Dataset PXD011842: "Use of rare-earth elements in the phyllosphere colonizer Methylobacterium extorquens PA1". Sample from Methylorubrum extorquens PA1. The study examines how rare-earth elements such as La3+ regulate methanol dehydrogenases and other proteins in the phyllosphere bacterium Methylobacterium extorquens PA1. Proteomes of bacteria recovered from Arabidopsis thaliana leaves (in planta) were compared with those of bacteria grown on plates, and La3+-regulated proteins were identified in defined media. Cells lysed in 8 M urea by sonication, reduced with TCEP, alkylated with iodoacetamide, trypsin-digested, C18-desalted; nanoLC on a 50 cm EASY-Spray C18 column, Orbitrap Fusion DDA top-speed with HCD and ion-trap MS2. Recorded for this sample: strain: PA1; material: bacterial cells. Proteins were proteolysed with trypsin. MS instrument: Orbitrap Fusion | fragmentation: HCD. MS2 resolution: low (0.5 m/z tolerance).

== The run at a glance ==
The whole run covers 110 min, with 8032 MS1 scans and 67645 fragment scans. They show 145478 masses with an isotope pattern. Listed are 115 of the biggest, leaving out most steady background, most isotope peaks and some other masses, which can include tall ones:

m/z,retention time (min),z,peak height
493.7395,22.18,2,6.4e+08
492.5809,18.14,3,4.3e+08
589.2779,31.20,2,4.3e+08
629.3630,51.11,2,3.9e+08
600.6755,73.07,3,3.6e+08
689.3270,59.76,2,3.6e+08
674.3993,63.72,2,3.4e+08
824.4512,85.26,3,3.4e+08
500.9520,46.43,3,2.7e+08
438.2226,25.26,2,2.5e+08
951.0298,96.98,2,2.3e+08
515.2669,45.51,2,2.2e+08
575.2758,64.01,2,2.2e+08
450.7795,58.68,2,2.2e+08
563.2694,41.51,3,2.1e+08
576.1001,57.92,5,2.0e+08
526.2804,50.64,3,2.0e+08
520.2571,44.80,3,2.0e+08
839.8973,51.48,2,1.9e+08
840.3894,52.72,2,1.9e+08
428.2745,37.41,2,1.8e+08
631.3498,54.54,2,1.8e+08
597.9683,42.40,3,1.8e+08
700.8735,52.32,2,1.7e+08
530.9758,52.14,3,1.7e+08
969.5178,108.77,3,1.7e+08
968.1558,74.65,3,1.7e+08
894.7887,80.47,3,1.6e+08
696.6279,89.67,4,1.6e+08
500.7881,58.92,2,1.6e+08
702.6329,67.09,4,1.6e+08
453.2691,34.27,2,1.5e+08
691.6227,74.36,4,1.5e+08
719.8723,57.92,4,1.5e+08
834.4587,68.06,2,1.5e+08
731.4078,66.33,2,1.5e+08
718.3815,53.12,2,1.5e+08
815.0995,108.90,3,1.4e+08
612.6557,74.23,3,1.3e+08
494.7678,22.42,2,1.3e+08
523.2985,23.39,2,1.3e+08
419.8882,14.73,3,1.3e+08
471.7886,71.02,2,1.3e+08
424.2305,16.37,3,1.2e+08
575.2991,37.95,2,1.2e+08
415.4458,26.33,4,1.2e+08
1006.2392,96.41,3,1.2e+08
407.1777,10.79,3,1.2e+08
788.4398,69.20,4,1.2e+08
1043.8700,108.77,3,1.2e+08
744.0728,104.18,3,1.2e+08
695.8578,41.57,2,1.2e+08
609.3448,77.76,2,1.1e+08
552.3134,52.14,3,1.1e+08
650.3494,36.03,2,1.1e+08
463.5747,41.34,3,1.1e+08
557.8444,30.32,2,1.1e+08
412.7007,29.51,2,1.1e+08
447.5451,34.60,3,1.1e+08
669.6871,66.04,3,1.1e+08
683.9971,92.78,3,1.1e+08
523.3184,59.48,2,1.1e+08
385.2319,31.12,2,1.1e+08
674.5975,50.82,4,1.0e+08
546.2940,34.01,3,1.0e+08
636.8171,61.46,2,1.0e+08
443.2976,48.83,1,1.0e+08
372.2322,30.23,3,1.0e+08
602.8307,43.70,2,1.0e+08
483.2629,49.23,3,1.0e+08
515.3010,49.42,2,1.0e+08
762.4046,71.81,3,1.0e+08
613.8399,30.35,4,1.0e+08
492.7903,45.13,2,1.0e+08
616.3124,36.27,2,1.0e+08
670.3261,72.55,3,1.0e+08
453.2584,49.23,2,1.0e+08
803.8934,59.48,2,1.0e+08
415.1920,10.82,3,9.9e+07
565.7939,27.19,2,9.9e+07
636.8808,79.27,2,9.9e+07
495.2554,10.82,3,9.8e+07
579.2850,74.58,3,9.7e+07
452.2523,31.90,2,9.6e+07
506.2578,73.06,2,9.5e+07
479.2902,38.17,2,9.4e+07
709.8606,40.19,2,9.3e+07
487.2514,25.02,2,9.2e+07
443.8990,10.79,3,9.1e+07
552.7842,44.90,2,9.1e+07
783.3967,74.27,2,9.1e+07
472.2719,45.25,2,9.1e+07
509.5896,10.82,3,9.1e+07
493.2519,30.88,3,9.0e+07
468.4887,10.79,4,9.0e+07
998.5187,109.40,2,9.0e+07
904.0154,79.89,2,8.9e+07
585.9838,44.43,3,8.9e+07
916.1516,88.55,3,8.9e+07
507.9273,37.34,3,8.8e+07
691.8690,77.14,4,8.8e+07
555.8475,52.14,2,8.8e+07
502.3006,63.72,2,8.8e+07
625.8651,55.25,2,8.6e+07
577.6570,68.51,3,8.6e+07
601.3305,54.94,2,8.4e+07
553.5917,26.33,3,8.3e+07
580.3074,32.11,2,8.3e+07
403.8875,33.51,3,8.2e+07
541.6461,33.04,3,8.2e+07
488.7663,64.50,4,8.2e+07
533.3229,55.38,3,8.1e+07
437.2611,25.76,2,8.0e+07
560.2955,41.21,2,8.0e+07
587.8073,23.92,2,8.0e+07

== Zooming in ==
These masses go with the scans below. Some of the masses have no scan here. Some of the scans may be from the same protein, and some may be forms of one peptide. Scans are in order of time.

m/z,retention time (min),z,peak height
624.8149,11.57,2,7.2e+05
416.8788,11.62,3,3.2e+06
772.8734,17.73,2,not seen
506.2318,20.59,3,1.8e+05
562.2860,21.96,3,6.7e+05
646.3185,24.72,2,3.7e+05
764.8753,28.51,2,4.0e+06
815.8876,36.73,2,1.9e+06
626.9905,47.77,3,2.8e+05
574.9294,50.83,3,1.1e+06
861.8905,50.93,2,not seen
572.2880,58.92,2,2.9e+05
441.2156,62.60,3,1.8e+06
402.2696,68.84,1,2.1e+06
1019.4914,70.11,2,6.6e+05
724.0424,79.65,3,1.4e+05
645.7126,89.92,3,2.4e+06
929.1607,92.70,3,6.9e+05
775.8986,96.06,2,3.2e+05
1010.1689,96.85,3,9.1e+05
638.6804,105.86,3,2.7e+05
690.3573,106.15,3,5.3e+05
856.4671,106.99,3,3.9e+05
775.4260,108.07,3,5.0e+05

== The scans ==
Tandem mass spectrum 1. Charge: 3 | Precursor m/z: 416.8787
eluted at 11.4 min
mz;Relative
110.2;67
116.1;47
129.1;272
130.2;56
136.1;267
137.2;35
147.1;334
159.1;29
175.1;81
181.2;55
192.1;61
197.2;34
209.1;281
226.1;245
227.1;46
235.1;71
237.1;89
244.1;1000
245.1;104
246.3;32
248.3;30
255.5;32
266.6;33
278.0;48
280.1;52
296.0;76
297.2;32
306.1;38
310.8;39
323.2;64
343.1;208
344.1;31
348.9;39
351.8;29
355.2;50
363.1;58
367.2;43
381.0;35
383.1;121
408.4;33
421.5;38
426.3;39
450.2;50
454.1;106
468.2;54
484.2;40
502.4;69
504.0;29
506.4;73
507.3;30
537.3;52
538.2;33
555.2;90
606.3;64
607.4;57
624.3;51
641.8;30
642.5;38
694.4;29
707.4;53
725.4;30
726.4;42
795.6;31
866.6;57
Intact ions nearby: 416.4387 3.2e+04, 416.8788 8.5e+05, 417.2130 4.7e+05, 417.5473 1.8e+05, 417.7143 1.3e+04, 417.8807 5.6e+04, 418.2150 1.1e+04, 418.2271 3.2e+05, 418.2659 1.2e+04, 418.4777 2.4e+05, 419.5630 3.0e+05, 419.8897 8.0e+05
Assigned peaks:
y_1-H2O 129.1
immonium Y 136.1
y_1 147.1
b_2 175.1
y_2-H2O 226.1
y_2 244.1
y_3 343.1
b_4 383.1
b_5 454.1
y_9(2+) 502.4
b_6 555.2
y_6 694.4
Proposed sequence: SSAHATSTYVPK (prob. 99%)
Source protein: Cytochrome b (BK022_01660, A0A1S1P505, Methylorubrum extorquens)

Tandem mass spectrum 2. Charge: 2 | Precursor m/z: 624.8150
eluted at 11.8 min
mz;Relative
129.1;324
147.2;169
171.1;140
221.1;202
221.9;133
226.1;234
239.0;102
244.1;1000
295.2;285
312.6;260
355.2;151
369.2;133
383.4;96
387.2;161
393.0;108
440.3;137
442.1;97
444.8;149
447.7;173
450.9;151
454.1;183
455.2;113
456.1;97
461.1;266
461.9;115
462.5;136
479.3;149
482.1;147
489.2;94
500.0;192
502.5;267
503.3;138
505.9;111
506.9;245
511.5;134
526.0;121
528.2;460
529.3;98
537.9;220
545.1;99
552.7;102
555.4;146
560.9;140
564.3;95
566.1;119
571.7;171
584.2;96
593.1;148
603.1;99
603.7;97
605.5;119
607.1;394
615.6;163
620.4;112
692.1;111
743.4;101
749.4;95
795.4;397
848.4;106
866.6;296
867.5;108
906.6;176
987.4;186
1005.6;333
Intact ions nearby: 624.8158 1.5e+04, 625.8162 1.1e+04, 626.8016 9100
Same neutral mass as scan 1, at another charge and at about the same time. The peaks in common include scan 1's b_4, b_5, b_6, y_2 and y_9(2+).
Assigned peaks:
y_1-H2O 129.1
y_1 or a_2 147.2
y_2 244.1
a_4 355.2
b_4 383.4
b_5 454.1
y_9(2+) 502.5
y_10(2+) 537.9
b_6 555.4
y_5 607.1
b_8 743.4
y_7 795.4
y_8 866.6
y_8+i 867.5
b_9 906.6
b_10-H2O 987.4
b_10 1005.6
Proposed sequence: SSAHATSTYVPK (prob. 99%)
Source protein: Cytochrome b (BK022_01660, A0A1S1P505, Methylorubrum extorquens)

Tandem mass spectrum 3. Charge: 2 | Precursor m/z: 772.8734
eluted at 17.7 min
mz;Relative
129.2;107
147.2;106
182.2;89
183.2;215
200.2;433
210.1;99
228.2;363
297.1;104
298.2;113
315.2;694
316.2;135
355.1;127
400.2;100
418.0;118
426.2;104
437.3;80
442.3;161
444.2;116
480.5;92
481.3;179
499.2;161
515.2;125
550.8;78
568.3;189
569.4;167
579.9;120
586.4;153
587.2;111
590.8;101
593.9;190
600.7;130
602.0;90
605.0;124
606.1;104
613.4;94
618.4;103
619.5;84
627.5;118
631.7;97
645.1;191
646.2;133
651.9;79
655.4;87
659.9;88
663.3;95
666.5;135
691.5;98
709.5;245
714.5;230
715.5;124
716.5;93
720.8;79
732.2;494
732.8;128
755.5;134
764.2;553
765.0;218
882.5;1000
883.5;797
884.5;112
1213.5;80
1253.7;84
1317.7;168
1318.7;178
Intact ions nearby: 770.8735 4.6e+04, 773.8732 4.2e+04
Assigned peaks:
y_1-H2O 129.2
y_1 147.2
a_2 200.2
b_2-H2O 210.1
b_2 228.2
b_3-H2O 297.1
b_3-NH3 298.2
b_3 or y_3 315.2
b_4-NH3 355.1
y_4 444.2
b_6-NH3 499.2
y_5 or y_11(2+) 515.2
y_6-H2O 568.3
y_6 586.4
b_7 663.3
y_8 714.5
y_8+i 715.5
p-H2O(2+) 764.2
y_10 882.5
b_14-NH3 1213.5
y_15 1317.7
Proposed sequence: QVSGSGM(ox)PAGAAAEPAK (prob. 99%)
Source protein: Cytochrome b (BK022_01660, A0A1S1P505, Methylorubrum extorquens)

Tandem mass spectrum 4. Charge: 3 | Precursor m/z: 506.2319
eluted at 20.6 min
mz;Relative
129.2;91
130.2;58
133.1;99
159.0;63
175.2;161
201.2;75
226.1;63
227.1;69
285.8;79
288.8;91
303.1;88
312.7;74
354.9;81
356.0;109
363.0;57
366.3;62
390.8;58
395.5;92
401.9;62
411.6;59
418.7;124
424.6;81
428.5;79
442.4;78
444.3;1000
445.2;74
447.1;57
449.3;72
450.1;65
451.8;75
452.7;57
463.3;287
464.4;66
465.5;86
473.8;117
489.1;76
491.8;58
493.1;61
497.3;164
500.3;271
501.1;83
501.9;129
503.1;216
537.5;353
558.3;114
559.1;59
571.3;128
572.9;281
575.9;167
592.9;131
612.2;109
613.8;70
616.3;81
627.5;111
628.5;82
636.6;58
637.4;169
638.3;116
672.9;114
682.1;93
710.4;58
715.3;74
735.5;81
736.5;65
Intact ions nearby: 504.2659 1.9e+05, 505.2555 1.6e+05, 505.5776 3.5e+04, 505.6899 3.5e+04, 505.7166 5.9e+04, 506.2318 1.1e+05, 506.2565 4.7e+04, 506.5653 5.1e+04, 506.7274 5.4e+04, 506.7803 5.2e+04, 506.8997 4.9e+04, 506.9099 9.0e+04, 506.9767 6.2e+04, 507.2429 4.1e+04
Assigned peaks:
y_1 175.2
b_2-H2O 226.1
b_2-NH3 227.1
y_7(2+) or b_4 444.3
b_8(2+) 473.8
p-H2O(3+) 500.3
y_8(2+) 501.9
y_9(2+) 537.5
y_5 571.3
y_10(2+) 572.9
y_11(2+) 637.4
Proposed sequence: QDEAADC(cam)RPAIDR (prob. 99%)
Source protein: Glycosyltransferase (KEC54_08020, A0AAX3WLT2, Methylorubrum extorquens)

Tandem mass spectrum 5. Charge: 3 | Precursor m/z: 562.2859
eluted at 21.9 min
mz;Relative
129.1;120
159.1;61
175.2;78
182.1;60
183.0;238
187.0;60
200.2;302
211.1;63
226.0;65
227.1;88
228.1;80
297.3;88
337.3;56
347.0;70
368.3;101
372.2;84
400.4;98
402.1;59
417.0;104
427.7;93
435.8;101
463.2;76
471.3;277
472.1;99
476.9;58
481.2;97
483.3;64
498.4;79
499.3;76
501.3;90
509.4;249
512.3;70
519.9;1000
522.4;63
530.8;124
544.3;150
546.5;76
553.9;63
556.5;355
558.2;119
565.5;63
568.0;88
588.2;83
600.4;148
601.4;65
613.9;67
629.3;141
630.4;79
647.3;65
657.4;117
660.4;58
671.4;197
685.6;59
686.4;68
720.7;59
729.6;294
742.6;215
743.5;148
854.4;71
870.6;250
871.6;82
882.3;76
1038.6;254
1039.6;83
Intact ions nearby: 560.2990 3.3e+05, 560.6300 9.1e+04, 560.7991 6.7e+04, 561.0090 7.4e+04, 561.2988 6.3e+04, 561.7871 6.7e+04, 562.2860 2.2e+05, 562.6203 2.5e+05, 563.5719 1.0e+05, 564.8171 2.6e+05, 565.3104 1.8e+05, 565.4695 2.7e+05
Assigned peaks:
y_1 175.2
a_2 200.2
b_3-H2O 297.3
b_4 372.2
b_10-H2O(2+) 427.7
y_9(2+) 435.8
y_4 or y_10(2+) 471.3
y_11(2+) 519.9
p-H2O(3+) 556.5
y_5 600.4
y_5+i 601.4
y_13(2+) 613.9
b_7-H2O 629.3
b_7 647.3
y_14(2+) 657.4
y_6 671.4
y_16(2+) 729.6
y_7 742.6
y_9 870.6
y_9+i 871.6
y_11 1038.6
y_11+i 1039.6
Proposed sequence: QVSGSGMPAGAAAEPAKR (prob. 99%)
Source protein: Cytochrome b (BK022_01660, A0A1S1P505, Methylorubrum extorquens)

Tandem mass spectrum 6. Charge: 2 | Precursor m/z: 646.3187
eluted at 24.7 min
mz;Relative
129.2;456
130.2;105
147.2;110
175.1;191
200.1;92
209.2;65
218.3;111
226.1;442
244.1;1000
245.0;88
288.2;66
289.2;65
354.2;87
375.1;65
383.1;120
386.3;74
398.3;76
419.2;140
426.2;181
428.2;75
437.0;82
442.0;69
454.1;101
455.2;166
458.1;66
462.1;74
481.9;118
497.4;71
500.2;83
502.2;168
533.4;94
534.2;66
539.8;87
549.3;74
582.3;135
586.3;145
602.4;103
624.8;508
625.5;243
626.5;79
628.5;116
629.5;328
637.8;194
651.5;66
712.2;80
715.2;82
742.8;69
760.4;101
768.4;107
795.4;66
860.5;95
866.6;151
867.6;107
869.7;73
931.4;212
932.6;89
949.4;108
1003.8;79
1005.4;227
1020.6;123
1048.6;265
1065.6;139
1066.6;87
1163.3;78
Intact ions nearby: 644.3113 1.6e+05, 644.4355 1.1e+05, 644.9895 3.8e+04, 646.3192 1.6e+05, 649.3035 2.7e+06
Against scan 2, the neutral mass is about 43.01 Da heavier. Recurring here: scan 2's y_2, y_7 and y_8. Shifted by that mass: scan 2's b_4 to 426.2, b_5 to 497.4, b_9 to 949.4, b_10 to 1048.6.
Assigned peaks:
y_1-H2O 129.2
y_1 147.2
b_2-H2O 200.1
b_2 218.3
y_2-H2O 226.1
y_2 244.1
b_4 426.2
b_5 497.4
b_8-H2O 768.4
y_7 795.4
y_8 866.6
y_8+i 867.6
b_9-H2O 931.4
b_9-H2O+i 932.6
b_9 949.4
y_9 1003.8
a_10 1020.6
b_10 1048.6
Proposed sequence: (carb)-SSAHATSTYVPK (prob. 70%); something unlisted (prob. 30%)
Source protein: Cytochrome b (BK022_01660, A0A1S1P505, Methylorubrum extorquens), if the peptide is right

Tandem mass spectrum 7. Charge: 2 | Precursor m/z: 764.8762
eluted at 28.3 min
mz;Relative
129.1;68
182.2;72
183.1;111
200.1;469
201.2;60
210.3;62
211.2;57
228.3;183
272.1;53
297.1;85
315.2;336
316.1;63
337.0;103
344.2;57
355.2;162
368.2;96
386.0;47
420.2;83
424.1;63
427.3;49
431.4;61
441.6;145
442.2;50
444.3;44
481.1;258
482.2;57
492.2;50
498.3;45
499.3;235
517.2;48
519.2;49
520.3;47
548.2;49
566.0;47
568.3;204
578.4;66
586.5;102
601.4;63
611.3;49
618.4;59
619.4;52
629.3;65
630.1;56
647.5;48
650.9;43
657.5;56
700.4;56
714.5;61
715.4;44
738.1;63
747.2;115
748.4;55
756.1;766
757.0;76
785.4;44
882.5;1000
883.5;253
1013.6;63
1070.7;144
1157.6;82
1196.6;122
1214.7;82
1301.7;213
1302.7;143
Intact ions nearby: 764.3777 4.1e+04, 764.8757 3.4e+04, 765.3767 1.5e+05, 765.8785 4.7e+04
Against scan 3, the neutral mass is about 15.99 Da lighter. Shared peaks include that scan's b_2, y_4, y_6, y_8 and y_10. Moved by the same mass: scan 3's b_7 to 647.5, y_15 to 1301.7.
Assigned peaks:
y_1-H2O 129.1
a_2 200.1
b_2-H2O 210.3
b_2 228.3
b_3 or y_3 315.2
b_4-NH3 355.2
y_4-NH3 427.3
a_5 431.4
b_5-NH3 442.2
y_4 444.3
b_6-NH3 499.3
y_6 586.5
b_7-H2O 629.3
b_7 647.5
y_7 657.5
y_8 714.5
p-H2O(2+) 756.1
y_10 882.5
y_10+i 883.5
y_11 1013.6
y_12 1070.7
y_13 1157.6
b_14-H2O or y_14-H2O 1196.6
y_14 1214.7
y_15 1301.7
y_15+i 1302.7
Proposed sequence: QVSGSGMPAGAAAEPAK (prob. 99%)
Source protein: Cytochrome b (BK022_01660, A0A1S1P505, Methylorubrum extorquens)

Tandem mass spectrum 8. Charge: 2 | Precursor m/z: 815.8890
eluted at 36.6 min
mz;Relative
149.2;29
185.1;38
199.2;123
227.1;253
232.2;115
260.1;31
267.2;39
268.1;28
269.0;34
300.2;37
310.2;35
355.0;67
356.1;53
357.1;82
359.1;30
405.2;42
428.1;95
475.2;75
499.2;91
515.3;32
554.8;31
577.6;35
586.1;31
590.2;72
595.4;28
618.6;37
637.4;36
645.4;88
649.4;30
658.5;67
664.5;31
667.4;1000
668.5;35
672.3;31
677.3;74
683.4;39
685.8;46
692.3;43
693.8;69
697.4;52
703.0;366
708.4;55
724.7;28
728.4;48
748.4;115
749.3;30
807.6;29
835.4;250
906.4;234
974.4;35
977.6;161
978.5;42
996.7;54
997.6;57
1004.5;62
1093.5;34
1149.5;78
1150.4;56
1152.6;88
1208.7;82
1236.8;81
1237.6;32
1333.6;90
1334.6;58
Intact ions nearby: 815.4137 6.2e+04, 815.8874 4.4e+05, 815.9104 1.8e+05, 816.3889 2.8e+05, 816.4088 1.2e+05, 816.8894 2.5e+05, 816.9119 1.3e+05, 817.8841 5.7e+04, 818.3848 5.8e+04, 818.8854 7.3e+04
Assigned peaks:
a_2 199.2
b_2 227.1
y_2 232.2
y_5 475.2
y_6 590.2
y_15(2+) 667.4
y_7 677.3
a_8 697.4
y_16(2+) 703.0
b_8-NH3 708.4
y_8 748.4
y_8+i 749.3
y_9 835.4
y_10 906.4
y_11 977.6
y_11+i 978.5
y_13 1149.5
y_13+i 1150.4
y_15 1333.6
y_15+i 1334.6
Proposed sequence: LLAPSGDAASASDAGDGR (prob. 99%)
Source protein: Glycosyltransferase (KEC54_08020, A0AAX3WLT2, Methylorubrum extorquens)

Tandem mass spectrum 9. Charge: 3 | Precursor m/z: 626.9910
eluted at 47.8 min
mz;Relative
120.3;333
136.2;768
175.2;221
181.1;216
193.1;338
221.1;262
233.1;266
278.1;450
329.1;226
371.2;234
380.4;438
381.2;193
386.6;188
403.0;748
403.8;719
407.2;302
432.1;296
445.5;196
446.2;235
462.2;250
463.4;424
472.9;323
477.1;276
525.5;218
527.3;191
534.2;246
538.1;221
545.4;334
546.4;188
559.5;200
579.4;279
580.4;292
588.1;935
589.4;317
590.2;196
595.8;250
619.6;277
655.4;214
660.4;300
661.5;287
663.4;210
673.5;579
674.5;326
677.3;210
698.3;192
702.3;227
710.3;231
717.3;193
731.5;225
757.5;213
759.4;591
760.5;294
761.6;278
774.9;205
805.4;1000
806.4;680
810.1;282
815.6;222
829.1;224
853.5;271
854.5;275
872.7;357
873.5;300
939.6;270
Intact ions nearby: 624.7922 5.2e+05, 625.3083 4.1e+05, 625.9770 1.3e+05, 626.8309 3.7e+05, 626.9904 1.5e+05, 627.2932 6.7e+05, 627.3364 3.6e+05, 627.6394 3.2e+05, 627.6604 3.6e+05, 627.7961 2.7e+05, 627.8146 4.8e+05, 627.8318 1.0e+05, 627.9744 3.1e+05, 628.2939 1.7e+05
Assigned peaks: none
Proposed sequence: none found

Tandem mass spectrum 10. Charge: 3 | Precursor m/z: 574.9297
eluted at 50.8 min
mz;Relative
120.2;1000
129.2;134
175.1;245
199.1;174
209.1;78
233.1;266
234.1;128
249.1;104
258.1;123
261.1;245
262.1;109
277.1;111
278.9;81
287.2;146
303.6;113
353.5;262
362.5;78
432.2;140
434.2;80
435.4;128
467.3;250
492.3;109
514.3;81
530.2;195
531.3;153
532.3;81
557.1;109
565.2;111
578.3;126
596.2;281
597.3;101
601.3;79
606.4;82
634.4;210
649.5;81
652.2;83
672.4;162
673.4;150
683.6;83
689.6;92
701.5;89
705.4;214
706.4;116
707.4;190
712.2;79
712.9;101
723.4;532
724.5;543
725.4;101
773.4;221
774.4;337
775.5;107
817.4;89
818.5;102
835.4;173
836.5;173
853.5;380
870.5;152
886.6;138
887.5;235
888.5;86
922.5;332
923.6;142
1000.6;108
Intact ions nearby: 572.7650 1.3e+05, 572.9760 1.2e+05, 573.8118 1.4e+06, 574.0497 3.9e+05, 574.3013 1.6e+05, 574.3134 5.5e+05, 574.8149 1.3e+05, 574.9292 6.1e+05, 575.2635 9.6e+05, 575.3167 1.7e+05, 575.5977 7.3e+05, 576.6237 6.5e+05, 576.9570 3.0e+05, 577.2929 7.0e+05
Assigned peaks:
immonium F 120.2
y_1 175.1
b_2 209.1
y_2-NH3 287.2
b_5-H2O 434.2
y_3 467.3
y_4-H2O 578.3
y_4 596.2
y_4+i 597.3
b_7-H2O 634.4
b_13-H2O(2+) 701.5
b_8-H2O 705.4
y_5-NH3 707.4
b_8 723.4
y_5 724.5
y_5+i 725.4
b_14(2+) 774.4
y_6-H2O 835.4
y_6 853.5
b_9 870.5
y_7 1000.6
Proposed sequence: AHGADLSAFEQEYER (prob. 99%)
Source protein: a variant or close relative of Glycosyltransferase (KEC54_08020, A0AAX3WLT2, Methylorubrum extorquens)

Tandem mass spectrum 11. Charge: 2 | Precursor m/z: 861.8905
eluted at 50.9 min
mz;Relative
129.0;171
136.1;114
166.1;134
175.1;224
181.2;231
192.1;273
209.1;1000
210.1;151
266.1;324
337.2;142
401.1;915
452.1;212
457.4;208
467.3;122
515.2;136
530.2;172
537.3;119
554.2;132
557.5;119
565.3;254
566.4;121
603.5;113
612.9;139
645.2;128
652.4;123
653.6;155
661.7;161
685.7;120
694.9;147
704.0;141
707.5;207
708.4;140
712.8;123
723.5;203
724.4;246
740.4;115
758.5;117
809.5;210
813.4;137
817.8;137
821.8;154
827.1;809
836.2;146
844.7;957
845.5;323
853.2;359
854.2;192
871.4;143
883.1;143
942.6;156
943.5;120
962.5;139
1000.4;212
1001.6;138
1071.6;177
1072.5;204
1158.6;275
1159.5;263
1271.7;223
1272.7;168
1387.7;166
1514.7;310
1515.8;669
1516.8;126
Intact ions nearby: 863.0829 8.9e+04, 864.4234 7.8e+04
The same neutral mass as scan 10, in a different charge state and at about the same time. The peaks in common include scan 10's b_2, y_1, y_3, y_5 and y_7.
Assigned peaks:
immonium Y 136.1
y_1 175.1
a_2 181.2
b_2 209.1
b_3 266.1
b_4 337.2
b_5 452.1
y_3 467.3
a_6 537.3
b_6 565.3
b_6+i 566.4
b_7 652.4
y_5 724.4
p-H2O(2+) 853.2
y_7 1000.4
y_7+i 1001.6
y_8 1071.6
y_9 1158.6
y_10 1271.7
y_10+i 1272.7
y_13 1514.7
Proposed sequence: AHGADLSAFEQEYER (prob. 99%)
Source protein: a variant or close relative of Glycosyltransferase (KEC54_08020, A0AAX3WLT2, Methylorubrum extorquens)

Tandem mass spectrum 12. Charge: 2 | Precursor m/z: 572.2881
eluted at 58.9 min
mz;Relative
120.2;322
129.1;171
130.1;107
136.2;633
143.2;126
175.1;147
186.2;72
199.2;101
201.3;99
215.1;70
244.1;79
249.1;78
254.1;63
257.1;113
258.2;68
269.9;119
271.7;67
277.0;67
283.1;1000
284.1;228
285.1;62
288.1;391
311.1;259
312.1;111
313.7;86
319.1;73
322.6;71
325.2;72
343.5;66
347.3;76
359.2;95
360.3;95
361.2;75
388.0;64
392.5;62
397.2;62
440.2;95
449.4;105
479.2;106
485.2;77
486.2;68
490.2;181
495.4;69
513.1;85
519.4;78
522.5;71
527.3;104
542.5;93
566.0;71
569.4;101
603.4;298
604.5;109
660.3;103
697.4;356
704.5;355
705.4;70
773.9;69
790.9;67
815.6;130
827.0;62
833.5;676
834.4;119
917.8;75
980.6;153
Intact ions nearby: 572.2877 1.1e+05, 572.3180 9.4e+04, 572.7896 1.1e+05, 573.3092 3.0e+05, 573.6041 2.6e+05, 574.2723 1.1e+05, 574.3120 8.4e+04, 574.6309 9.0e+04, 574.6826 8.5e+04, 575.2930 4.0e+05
Assigned peaks:
immonium F 120.2
y_1 175.1
a_2 283.1
y_2 288.1
b_2 311.1
b_3 440.2
y_4 490.2
y_5 603.4
y_5+i 604.5
y_6 704.5
y_6+i 705.4
y_7 833.5
y_7+i 834.4
y_8 980.6
Proposed sequence: YFETISDLR (prob. 99%)
Source protein: Putative lysophospholipase L2 (PldB-like) (TK0001_0751, A0A2N9AJ64, Methylorubrum extorquens)

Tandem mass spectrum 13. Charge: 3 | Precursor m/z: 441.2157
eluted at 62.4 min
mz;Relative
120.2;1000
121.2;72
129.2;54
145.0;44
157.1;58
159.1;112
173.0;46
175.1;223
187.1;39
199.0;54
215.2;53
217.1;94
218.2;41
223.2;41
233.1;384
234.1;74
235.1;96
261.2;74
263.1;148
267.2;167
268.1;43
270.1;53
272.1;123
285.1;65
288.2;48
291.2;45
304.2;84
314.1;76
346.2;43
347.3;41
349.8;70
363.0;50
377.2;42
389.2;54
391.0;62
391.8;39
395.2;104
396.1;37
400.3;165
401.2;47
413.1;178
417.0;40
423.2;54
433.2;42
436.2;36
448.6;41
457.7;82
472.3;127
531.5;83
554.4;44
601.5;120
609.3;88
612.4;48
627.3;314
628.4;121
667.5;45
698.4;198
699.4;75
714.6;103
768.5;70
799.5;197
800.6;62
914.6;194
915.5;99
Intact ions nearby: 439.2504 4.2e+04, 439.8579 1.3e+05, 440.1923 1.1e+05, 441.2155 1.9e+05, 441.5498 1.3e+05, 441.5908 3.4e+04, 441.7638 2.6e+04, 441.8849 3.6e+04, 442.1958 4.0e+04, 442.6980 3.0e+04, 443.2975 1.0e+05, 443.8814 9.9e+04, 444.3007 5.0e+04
Assigned peaks:
immonium F 120.2
immonium W 159.1
y_1 175.1
a_2 233.1
b_2 261.2
y_6(3+) 267.2
y_2 304.2
y_5(2+) 349.8
y_6(2+) 400.3
y_7(2+) 457.7
y_8(2+) 531.5
y_4-H2O 609.3
y_4 627.3
y_4+i 628.4
y_5 698.4
y_5+i 699.4
y_6 799.5
y_6+i 800.6
y_7 914.6
y_7+i 915.5
Proposed sequence: LFFDTAWHER (prob. 99%)
Source protein: Uncharacterized protein (TK0001_4918, A0A2N9AW06, Methylorubrum extorquens)

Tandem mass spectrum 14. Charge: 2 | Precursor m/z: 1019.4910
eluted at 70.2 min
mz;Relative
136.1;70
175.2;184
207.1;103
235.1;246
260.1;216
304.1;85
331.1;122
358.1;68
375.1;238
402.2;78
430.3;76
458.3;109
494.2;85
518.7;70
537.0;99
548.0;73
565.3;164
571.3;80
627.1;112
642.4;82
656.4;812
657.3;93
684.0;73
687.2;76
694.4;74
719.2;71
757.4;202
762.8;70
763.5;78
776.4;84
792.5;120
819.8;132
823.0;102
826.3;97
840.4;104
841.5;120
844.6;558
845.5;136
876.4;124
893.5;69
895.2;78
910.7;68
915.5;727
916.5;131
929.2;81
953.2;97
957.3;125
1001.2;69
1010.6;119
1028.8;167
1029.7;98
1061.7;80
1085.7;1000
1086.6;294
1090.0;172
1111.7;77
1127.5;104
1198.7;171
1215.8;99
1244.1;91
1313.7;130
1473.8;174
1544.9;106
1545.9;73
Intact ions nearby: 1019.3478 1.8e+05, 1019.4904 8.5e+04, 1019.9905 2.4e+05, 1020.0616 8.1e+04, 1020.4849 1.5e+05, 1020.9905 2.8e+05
Assigned peaks:
y_1 175.2
a_2 207.1
b_2 235.1
y_2 304.1
y_3-NH3 358.1
y_3 375.1
y_9(2+) 458.3
b_4 494.2
b_5 565.3
y_6 656.4
y_6+i 657.3
y_7 757.4
b_7 840.4
y_8 844.6
y_8+i 845.5
y_17-H2O(2+) 893.5
y_9 915.5
y_9+i 916.5
y_18-H2O(2+) 929.2
b_8 953.2
y_10 1028.8
y_10+i 1029.7
y_11 1085.7
y_11+i 1086.6
y_12 1198.7
y_13 1313.7
y_14 1473.8
y_15 1544.9
y_15+i 1545.9
Proposed sequence: YAMQAC(cam)DIGLASTPALAER (prob. 50%); YAMQAC(cam)DIGLASTPAIAER (prob. 50%)
Mass alone cannot separate the I and L versions.
Source protein: Glycosyltransferase (KEC54_08020, A0AAX3WLT2, Methylorubrum extorquens)

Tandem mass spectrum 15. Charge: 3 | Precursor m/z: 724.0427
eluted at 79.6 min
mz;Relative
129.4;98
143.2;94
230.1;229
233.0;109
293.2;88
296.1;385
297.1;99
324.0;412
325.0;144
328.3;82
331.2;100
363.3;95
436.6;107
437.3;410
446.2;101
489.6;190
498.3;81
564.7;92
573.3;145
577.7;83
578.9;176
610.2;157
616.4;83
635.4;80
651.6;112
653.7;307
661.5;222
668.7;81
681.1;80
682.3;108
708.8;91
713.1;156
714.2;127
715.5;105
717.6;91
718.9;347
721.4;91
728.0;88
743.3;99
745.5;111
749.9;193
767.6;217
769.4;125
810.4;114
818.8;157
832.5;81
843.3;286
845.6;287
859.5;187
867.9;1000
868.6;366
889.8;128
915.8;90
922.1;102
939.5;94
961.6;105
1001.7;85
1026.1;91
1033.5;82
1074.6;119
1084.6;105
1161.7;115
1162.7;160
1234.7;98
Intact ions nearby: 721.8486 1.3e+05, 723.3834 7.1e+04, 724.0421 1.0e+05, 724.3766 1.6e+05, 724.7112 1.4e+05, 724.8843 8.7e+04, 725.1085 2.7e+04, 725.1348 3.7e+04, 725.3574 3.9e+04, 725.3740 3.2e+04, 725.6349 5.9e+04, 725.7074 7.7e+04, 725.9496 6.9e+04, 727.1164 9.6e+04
Assigned peaks:
a_2 296.1
b_2 324.0
y_3-H2O 328.3
b_3 437.3
y_17(3+) 578.9
y_6 661.5
y_15(2+) 745.5
y_17(2+) 867.9
y_9 961.6
y_10 1074.6
y_11 1161.7
Proposed sequence: C(cam)YIPFGTAVSIATKPFAGNR (prob. 99%)
Source protein: Putative lysophospholipase L2 (PldB-like) (TK0001_0751, A0A2N9AJ64, Methylorubrum extorquens)

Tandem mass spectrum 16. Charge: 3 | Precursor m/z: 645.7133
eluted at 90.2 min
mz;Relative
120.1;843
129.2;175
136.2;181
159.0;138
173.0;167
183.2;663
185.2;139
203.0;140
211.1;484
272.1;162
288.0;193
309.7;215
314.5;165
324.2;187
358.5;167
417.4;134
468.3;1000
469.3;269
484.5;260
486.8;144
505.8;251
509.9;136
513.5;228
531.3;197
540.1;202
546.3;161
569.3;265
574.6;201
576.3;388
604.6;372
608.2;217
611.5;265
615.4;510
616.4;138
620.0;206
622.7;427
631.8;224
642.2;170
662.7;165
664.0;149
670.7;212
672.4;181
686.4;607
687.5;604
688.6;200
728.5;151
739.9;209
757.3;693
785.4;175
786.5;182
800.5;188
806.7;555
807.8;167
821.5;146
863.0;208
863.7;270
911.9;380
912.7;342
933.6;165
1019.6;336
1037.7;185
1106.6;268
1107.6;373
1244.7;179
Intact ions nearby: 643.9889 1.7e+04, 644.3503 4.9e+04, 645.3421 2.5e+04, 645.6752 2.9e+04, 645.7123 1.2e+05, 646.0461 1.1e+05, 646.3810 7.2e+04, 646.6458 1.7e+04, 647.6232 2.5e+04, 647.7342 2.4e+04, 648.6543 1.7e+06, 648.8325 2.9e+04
Assigned peaks:
immonium F 120.1
a_2 183.2
b_2 211.1
y_2 272.1
b_3 324.2
y_4 468.3
y_4+i 469.3
b_11(2+) 576.3
y_17(3+) 608.2
y_5 615.4
y_5+i 616.4
y_11(2+) 622.7
y_6 686.4
y_13(2+) 728.5
y_14(2+) 757.3
y_7 785.4
y_15(2+) 806.7
y_16(2+) 863.0
y_17(2+) 911.9
y_9 1019.6
y_10 1106.6
Proposed sequence: LPLVGLVHSSFVAFPVPR (prob. 99%)
Source protein: Cytochrome b (BK022_01660, A0A1S1P505, Methylorubrum extorquens)

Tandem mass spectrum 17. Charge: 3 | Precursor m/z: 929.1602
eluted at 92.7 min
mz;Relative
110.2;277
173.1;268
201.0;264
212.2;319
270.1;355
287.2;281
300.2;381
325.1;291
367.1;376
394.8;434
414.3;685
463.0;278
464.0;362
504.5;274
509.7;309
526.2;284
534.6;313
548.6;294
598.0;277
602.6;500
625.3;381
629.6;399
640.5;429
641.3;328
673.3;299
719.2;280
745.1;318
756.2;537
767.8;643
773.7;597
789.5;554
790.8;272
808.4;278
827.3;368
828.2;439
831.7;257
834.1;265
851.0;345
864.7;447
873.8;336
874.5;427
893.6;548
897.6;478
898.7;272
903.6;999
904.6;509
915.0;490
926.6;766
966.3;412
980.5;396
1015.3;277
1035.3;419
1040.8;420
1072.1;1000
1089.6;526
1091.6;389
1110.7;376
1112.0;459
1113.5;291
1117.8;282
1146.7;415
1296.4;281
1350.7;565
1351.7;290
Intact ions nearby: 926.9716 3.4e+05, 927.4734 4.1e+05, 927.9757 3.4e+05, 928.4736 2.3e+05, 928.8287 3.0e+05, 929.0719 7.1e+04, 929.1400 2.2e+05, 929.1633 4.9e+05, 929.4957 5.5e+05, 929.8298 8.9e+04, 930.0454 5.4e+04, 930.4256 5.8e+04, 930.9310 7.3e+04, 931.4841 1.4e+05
Assigned peaks: none
Proposed sequence: no confident match

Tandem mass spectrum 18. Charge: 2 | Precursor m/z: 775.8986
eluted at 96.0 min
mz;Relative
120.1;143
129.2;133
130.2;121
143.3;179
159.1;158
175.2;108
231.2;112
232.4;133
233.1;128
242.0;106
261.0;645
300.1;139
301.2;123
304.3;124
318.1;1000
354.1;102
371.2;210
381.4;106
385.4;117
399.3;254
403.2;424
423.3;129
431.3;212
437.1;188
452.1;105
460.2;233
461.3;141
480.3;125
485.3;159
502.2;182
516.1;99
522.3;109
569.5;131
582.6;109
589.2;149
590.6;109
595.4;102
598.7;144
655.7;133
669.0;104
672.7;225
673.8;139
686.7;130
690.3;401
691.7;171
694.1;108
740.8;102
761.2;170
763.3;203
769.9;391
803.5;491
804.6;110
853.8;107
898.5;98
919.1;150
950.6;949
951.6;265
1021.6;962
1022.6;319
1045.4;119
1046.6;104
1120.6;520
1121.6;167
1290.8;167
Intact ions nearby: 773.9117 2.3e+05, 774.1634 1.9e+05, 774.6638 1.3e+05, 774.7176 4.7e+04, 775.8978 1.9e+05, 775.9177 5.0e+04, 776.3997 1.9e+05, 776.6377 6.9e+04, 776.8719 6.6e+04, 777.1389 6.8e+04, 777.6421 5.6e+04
Assigned peaks:
immonium F 120.1
y_1 175.2
a_2 233.1
b_2 261.0
b_3-H2O 300.1
y_2 304.3
b_3 318.1
y_3 403.2
b_4 431.3
y_4 460.2
a_5 502.2
y_5 589.2
y_6 690.3
y_7 803.5
y_7+i 804.6
y_8 950.6
y_8+i 951.6
y_9 1021.6
y_9+i 1022.6
y_10 1120.6
y_10+i 1121.6
y_12 1290.8
Proposed sequence: MEGLVAFLTEGVER (prob. 99%)
Source protein: Glycosyltransferase (KEC54_08020, A0AAX3WLT2, Methylorubrum extorquens)

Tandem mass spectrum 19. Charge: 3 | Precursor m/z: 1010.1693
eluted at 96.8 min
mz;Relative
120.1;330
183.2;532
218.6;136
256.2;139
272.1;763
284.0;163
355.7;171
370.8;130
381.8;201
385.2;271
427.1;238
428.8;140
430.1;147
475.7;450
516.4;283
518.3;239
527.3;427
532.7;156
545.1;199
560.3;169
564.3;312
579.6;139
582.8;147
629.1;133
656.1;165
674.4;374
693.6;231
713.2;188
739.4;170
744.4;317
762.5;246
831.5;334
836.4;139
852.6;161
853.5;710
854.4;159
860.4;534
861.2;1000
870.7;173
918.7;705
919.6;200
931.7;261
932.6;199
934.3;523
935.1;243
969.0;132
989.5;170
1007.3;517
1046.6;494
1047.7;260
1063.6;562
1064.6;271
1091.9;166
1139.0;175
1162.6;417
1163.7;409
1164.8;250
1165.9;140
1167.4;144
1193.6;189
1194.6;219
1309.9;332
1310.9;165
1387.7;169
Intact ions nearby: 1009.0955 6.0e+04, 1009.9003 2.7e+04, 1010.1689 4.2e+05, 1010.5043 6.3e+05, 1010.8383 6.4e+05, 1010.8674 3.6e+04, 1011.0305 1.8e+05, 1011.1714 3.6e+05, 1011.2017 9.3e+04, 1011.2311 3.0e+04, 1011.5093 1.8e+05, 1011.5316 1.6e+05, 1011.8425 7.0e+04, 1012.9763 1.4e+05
Assigned peaks:
immonium F 120.1
y_2 272.1
y_3 385.2
b_8(2+) 475.7
y_4 516.4
b_9(2+) 532.7
b_5 564.3
b_6 693.6
y_6 744.4
y_7 831.5
b_7 853.5
b_7+i 854.4
y_16(2+) 860.4
b_16(2+) or y_8 918.7
y_17(2+) 934.3
y_9 989.5
y_10 1046.6
y_10+i 1047.7
b_9 1063.6
b_9+i 1064.6
b_10 1162.6
y_11 1193.6
b_11 1309.9
b_11+i 1310.9
Proposed sequence: HLTVIEC(cam)PIVFPGENEFGASSIDMLPR (prob. 99%)
Source protein: Uncharacterized protein (TK0001_4918, A0A2N9AW06, Methylorubrum extorquens)

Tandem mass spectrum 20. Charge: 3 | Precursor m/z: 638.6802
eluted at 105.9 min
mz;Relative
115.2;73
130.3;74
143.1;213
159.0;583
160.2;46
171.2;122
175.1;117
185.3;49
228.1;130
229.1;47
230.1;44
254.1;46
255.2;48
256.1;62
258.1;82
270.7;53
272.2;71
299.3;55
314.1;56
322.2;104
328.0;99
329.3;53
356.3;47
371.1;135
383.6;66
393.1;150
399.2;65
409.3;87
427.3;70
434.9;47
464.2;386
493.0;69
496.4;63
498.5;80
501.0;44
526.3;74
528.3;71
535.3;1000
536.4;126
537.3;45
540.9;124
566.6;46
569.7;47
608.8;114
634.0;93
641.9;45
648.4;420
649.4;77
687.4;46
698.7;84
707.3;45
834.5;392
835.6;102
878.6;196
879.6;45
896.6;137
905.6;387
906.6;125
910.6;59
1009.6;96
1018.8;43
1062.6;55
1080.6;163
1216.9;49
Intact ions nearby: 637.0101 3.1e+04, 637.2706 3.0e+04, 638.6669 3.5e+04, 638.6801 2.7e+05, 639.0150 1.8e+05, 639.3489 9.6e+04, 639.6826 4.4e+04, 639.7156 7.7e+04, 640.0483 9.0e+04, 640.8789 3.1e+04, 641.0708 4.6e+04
Assigned peaks:
a_2 143.1
immonium W 159.0
b_2 171.2
y_1 175.1
b_3 228.1
b_4 299.3
y_2 322.2
b_5 356.3
y_3 393.1
b_6-H2O 409.3
b_6 427.3
y_4 464.2
b_12-H2O(2+) 496.4
b_7 526.3
y_5 535.3
y_5+i 536.4
b_13(2+) 540.9
y_11(2+) 608.8
b_14(2+) 634.0
y_6 648.4
y_6+i 649.4
y_7 834.5
y_7+i 835.6
b_11 896.6
y_8 905.6
y_8+i 906.6
b_12 1009.6
b_13-H2O 1062.6
b_13 1080.6
Proposed sequence: AVGAGAVGDPTIAWLAAAFR (prob. 99%)
Source protein: Putative lysophospholipase L2 (PldB-like) (TK0001_0751, A0A2N9AJ64, Methylorubrum extorquens)

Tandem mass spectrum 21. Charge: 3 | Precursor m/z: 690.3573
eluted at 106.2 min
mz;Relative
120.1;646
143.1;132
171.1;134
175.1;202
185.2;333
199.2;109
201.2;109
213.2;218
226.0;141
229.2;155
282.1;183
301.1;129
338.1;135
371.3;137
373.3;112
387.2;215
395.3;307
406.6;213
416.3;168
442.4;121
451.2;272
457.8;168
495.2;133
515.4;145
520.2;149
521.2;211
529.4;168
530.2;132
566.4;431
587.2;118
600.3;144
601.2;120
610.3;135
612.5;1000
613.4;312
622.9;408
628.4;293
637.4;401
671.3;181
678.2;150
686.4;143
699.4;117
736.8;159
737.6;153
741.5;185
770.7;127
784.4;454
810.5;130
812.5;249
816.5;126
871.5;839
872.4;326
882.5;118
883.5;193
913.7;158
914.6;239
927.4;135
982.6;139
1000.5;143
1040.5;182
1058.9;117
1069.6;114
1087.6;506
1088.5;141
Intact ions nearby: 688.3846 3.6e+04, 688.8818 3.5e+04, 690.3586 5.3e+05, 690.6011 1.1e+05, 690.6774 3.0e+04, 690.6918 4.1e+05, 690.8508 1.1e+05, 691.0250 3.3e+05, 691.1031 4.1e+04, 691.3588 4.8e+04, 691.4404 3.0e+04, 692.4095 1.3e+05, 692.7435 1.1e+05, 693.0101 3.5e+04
Assigned peaks:
immonium F 120.1
y_1 175.1
a_2 185.2
b_2 213.2
y_2 338.1
b_10(2+) 442.4
y_3 451.2
y_4 566.4
b_7 628.4
y_5 637.4
b_8 741.5
y_6 784.4
b_9 812.5
y_7 871.5
y_7+i 872.4
b_10 883.5
b_11 982.6
y_8 1000.5
b_12 1069.6
y_9 1087.6
y_9+i 1088.5
Proposed sequence: VLDSAAAIAAVSESFADIYR (prob. 99%)
Source protein: Glycosyltransferase (KEC54_08020, A0AAX3WLT2, Methylorubrum extorquens)

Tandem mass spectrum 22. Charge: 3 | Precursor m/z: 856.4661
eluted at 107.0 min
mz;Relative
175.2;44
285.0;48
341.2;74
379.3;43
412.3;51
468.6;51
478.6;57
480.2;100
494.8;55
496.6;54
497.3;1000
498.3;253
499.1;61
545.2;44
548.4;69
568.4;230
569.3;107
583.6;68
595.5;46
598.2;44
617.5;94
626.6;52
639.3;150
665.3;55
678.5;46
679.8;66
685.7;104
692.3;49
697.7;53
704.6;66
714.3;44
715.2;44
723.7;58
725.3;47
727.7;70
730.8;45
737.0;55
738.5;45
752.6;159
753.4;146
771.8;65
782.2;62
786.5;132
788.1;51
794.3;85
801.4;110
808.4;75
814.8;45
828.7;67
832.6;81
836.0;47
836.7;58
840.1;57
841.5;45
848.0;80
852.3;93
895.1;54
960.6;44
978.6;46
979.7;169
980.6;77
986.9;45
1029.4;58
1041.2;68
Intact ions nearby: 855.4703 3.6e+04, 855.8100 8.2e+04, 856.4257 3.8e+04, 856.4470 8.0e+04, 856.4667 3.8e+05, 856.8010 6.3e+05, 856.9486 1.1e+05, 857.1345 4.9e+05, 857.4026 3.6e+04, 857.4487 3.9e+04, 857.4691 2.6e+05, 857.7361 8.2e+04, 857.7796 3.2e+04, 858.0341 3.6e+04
Assigned peaks:
y_1 175.2
y_4-NH3 480.2
y_4 497.3
y_4+i 498.3
y_5 568.4
y_5+i 569.3
y_6 639.3
b_15(2+) 738.5
y_7 752.6
b_18(2+) 852.3
y_10 979.7
y_10+i 980.6
Proposed sequence: DKALASYGLDAAAEVLGGILAAPPQR (prob. 90%)
Source protein: Glycosyltransferase (KEC54_08020, A0AAX3WLT2, Methylorubrum extorquens)

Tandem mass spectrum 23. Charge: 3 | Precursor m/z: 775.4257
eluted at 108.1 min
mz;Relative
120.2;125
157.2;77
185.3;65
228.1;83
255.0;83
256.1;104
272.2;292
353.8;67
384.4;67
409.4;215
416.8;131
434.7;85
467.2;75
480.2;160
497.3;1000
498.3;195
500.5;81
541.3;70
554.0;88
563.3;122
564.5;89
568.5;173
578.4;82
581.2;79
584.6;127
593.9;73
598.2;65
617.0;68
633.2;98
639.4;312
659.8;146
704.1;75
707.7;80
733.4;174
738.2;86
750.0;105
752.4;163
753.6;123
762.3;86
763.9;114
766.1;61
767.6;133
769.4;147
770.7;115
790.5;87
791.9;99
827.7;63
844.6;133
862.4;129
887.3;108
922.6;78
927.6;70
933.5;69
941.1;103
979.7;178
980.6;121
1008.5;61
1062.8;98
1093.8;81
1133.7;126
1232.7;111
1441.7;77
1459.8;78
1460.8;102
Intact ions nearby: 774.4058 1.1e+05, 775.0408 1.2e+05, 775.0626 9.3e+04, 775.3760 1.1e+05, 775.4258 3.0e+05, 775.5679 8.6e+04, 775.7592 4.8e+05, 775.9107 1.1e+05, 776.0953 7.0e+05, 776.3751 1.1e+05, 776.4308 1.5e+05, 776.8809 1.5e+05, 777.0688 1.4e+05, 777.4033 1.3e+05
Against scan 22, this peptide measures about 243.12 Da lighter. Shared peaks include that scan's y_4, y_5, y_6, y_7 and y_10. Moved by the same mass, divided by the ion's charge: that scan's b_15(2+) to 617.0 (b_13(2+) here).
Assigned peaks:
b_2 185.3
a_3 228.1
b_3 256.1
y_4-NH3 480.2
y_4 497.3
y_4+i 498.3
b_6 563.3
y_5 568.5
b_13(2+) 617.0
y_6 639.4
y_7 752.4
y_16(2+) 767.6
b_9-H2O 844.6
b_9 862.4
y_9 922.6
b_10 933.5
y_10 979.7
y_10+i 980.6
b_12 1133.7
b_13 1232.7
b_16-H2O 1441.7
b_16 1459.8
Proposed sequence: ALASYGLDAAAEVLGGILAAPPQR (prob. 98%)
Source protein: Glycosyltransferase (KEC54_08020, A0AAX3WLT2, Methylorubrum extorquens)

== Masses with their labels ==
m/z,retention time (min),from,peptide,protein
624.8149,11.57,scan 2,SSAHATSTYVPK,Cytochrome b (A0A1S1P505)
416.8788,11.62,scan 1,SSAHATSTYVPK,Cytochrome b (A0A1S1P505)
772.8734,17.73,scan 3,QVSGSGM(ox)PAGAAAEPAK,Cytochrome b (A0A1S1P505)
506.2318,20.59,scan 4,QDEAADC(cam)RPAIDR,Glycosyltransferase (A0AAX3WLT2)
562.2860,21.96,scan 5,QVSGSGMPAGAAAEPAKR,Cytochrome b (A0A1S1P505)
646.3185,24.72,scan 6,(carb)-SSAHATSTYVPK (uncertain),"Cytochrome b (A0A1S1P505), if the peptide is right"
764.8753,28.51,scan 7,QVSGSGMPAGAAAEPAK,Cytochrome b (A0A1S1P505)
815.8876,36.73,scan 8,LLAPSGDAASASDAGDGR,Glycosyltransferase (A0AAX3WLT2)
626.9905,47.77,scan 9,no label,-
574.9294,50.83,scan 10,AHGADLSAFEQEYER,a variant or close relative of Glycosyltransferase (A0AAX3WLT2)
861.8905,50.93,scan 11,AHGADLSAFEQEYER,a variant or close relative of Glycosyltransferase (A0AAX3WLT2)
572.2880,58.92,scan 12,YFETISDLR,Putative lysophospholipase L2 (PldB-like) (A0A2N9AJ64)
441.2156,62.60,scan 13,LFFDTAWHER,Uncharacterized protein (A0A2N9AW06)
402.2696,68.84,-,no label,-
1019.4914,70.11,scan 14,YAMQAC(cam)DIGLASTPALAER (I or L uncertain),Glycosyltransferase (A0AAX3WLT2)
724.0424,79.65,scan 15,C(cam)YIPFGTAVSIATKPFAGNR,Putative lysophospholipase L2 (PldB-like) (A0A2N9AJ64)
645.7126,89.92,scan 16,LPLVGLVHSSFVAFPVPR,Cytochrome b (A0A1S1P505)
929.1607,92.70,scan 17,no label,-
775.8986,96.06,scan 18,MEGLVAFLTEGVER,Glycosyltransferase (A0AAX3WLT2)
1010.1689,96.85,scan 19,HLTVIEC(cam)PIVFPGENEFGASSIDMLPR,Uncharacterized protein (A0A2N9AW06)
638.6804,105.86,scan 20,AVGAGAVGDPTIAWLAAAFR,Putative lysophospholipase L2 (PldB-like) (A0A2N9AJ64)
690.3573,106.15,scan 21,VLDSAAAIAAVSESFADIYR,Glycosyltransferase (A0AAX3WLT2)
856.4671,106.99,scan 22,DKALASYGLDAAAEVLGGILAAPPQR,Glycosyltransferase (A0AAX3WLT2)
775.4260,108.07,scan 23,ALASYGLDAAAEVLGGILAAPPQR,Glycosyltransferase (A0AAX3WLT2)

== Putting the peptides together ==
- Scans 1, 2, 3, 5, 7 and 16: 4 peptides of Cytochrome b (BK022_01660, A0A1S1P505, Methylorubrum extorquens). These scans cover residues 2-13, 24-41 and 412-429 of its 430 residues. Scan 6 may belong here too.
- Scans 4, 8, 10, 11, 14, 18, 21, 22 and 23: 8 peptides of Glycosyltransferase (KEC54_08020, A0AAX3WLT2, Methylorubrum extorquens) or of its close relatives.
- Scans 12, 15 and 20: 3 peptides of Putative lysophospholipase L2 (PldB-like) (TK0001_0751, A0A2N9AJ64, Methylorubrum extorquens). These scans cover residues 58-66, 180-199 and 216-235 of its 330 residues.
- Scans 13 and 19: 2 peptides of Uncharacterized protein (TK0001_4918, A0A2N9AW06, Methylorubrum extorquens). These scans cover residues 7-33 and 66-75 of its 97 residues.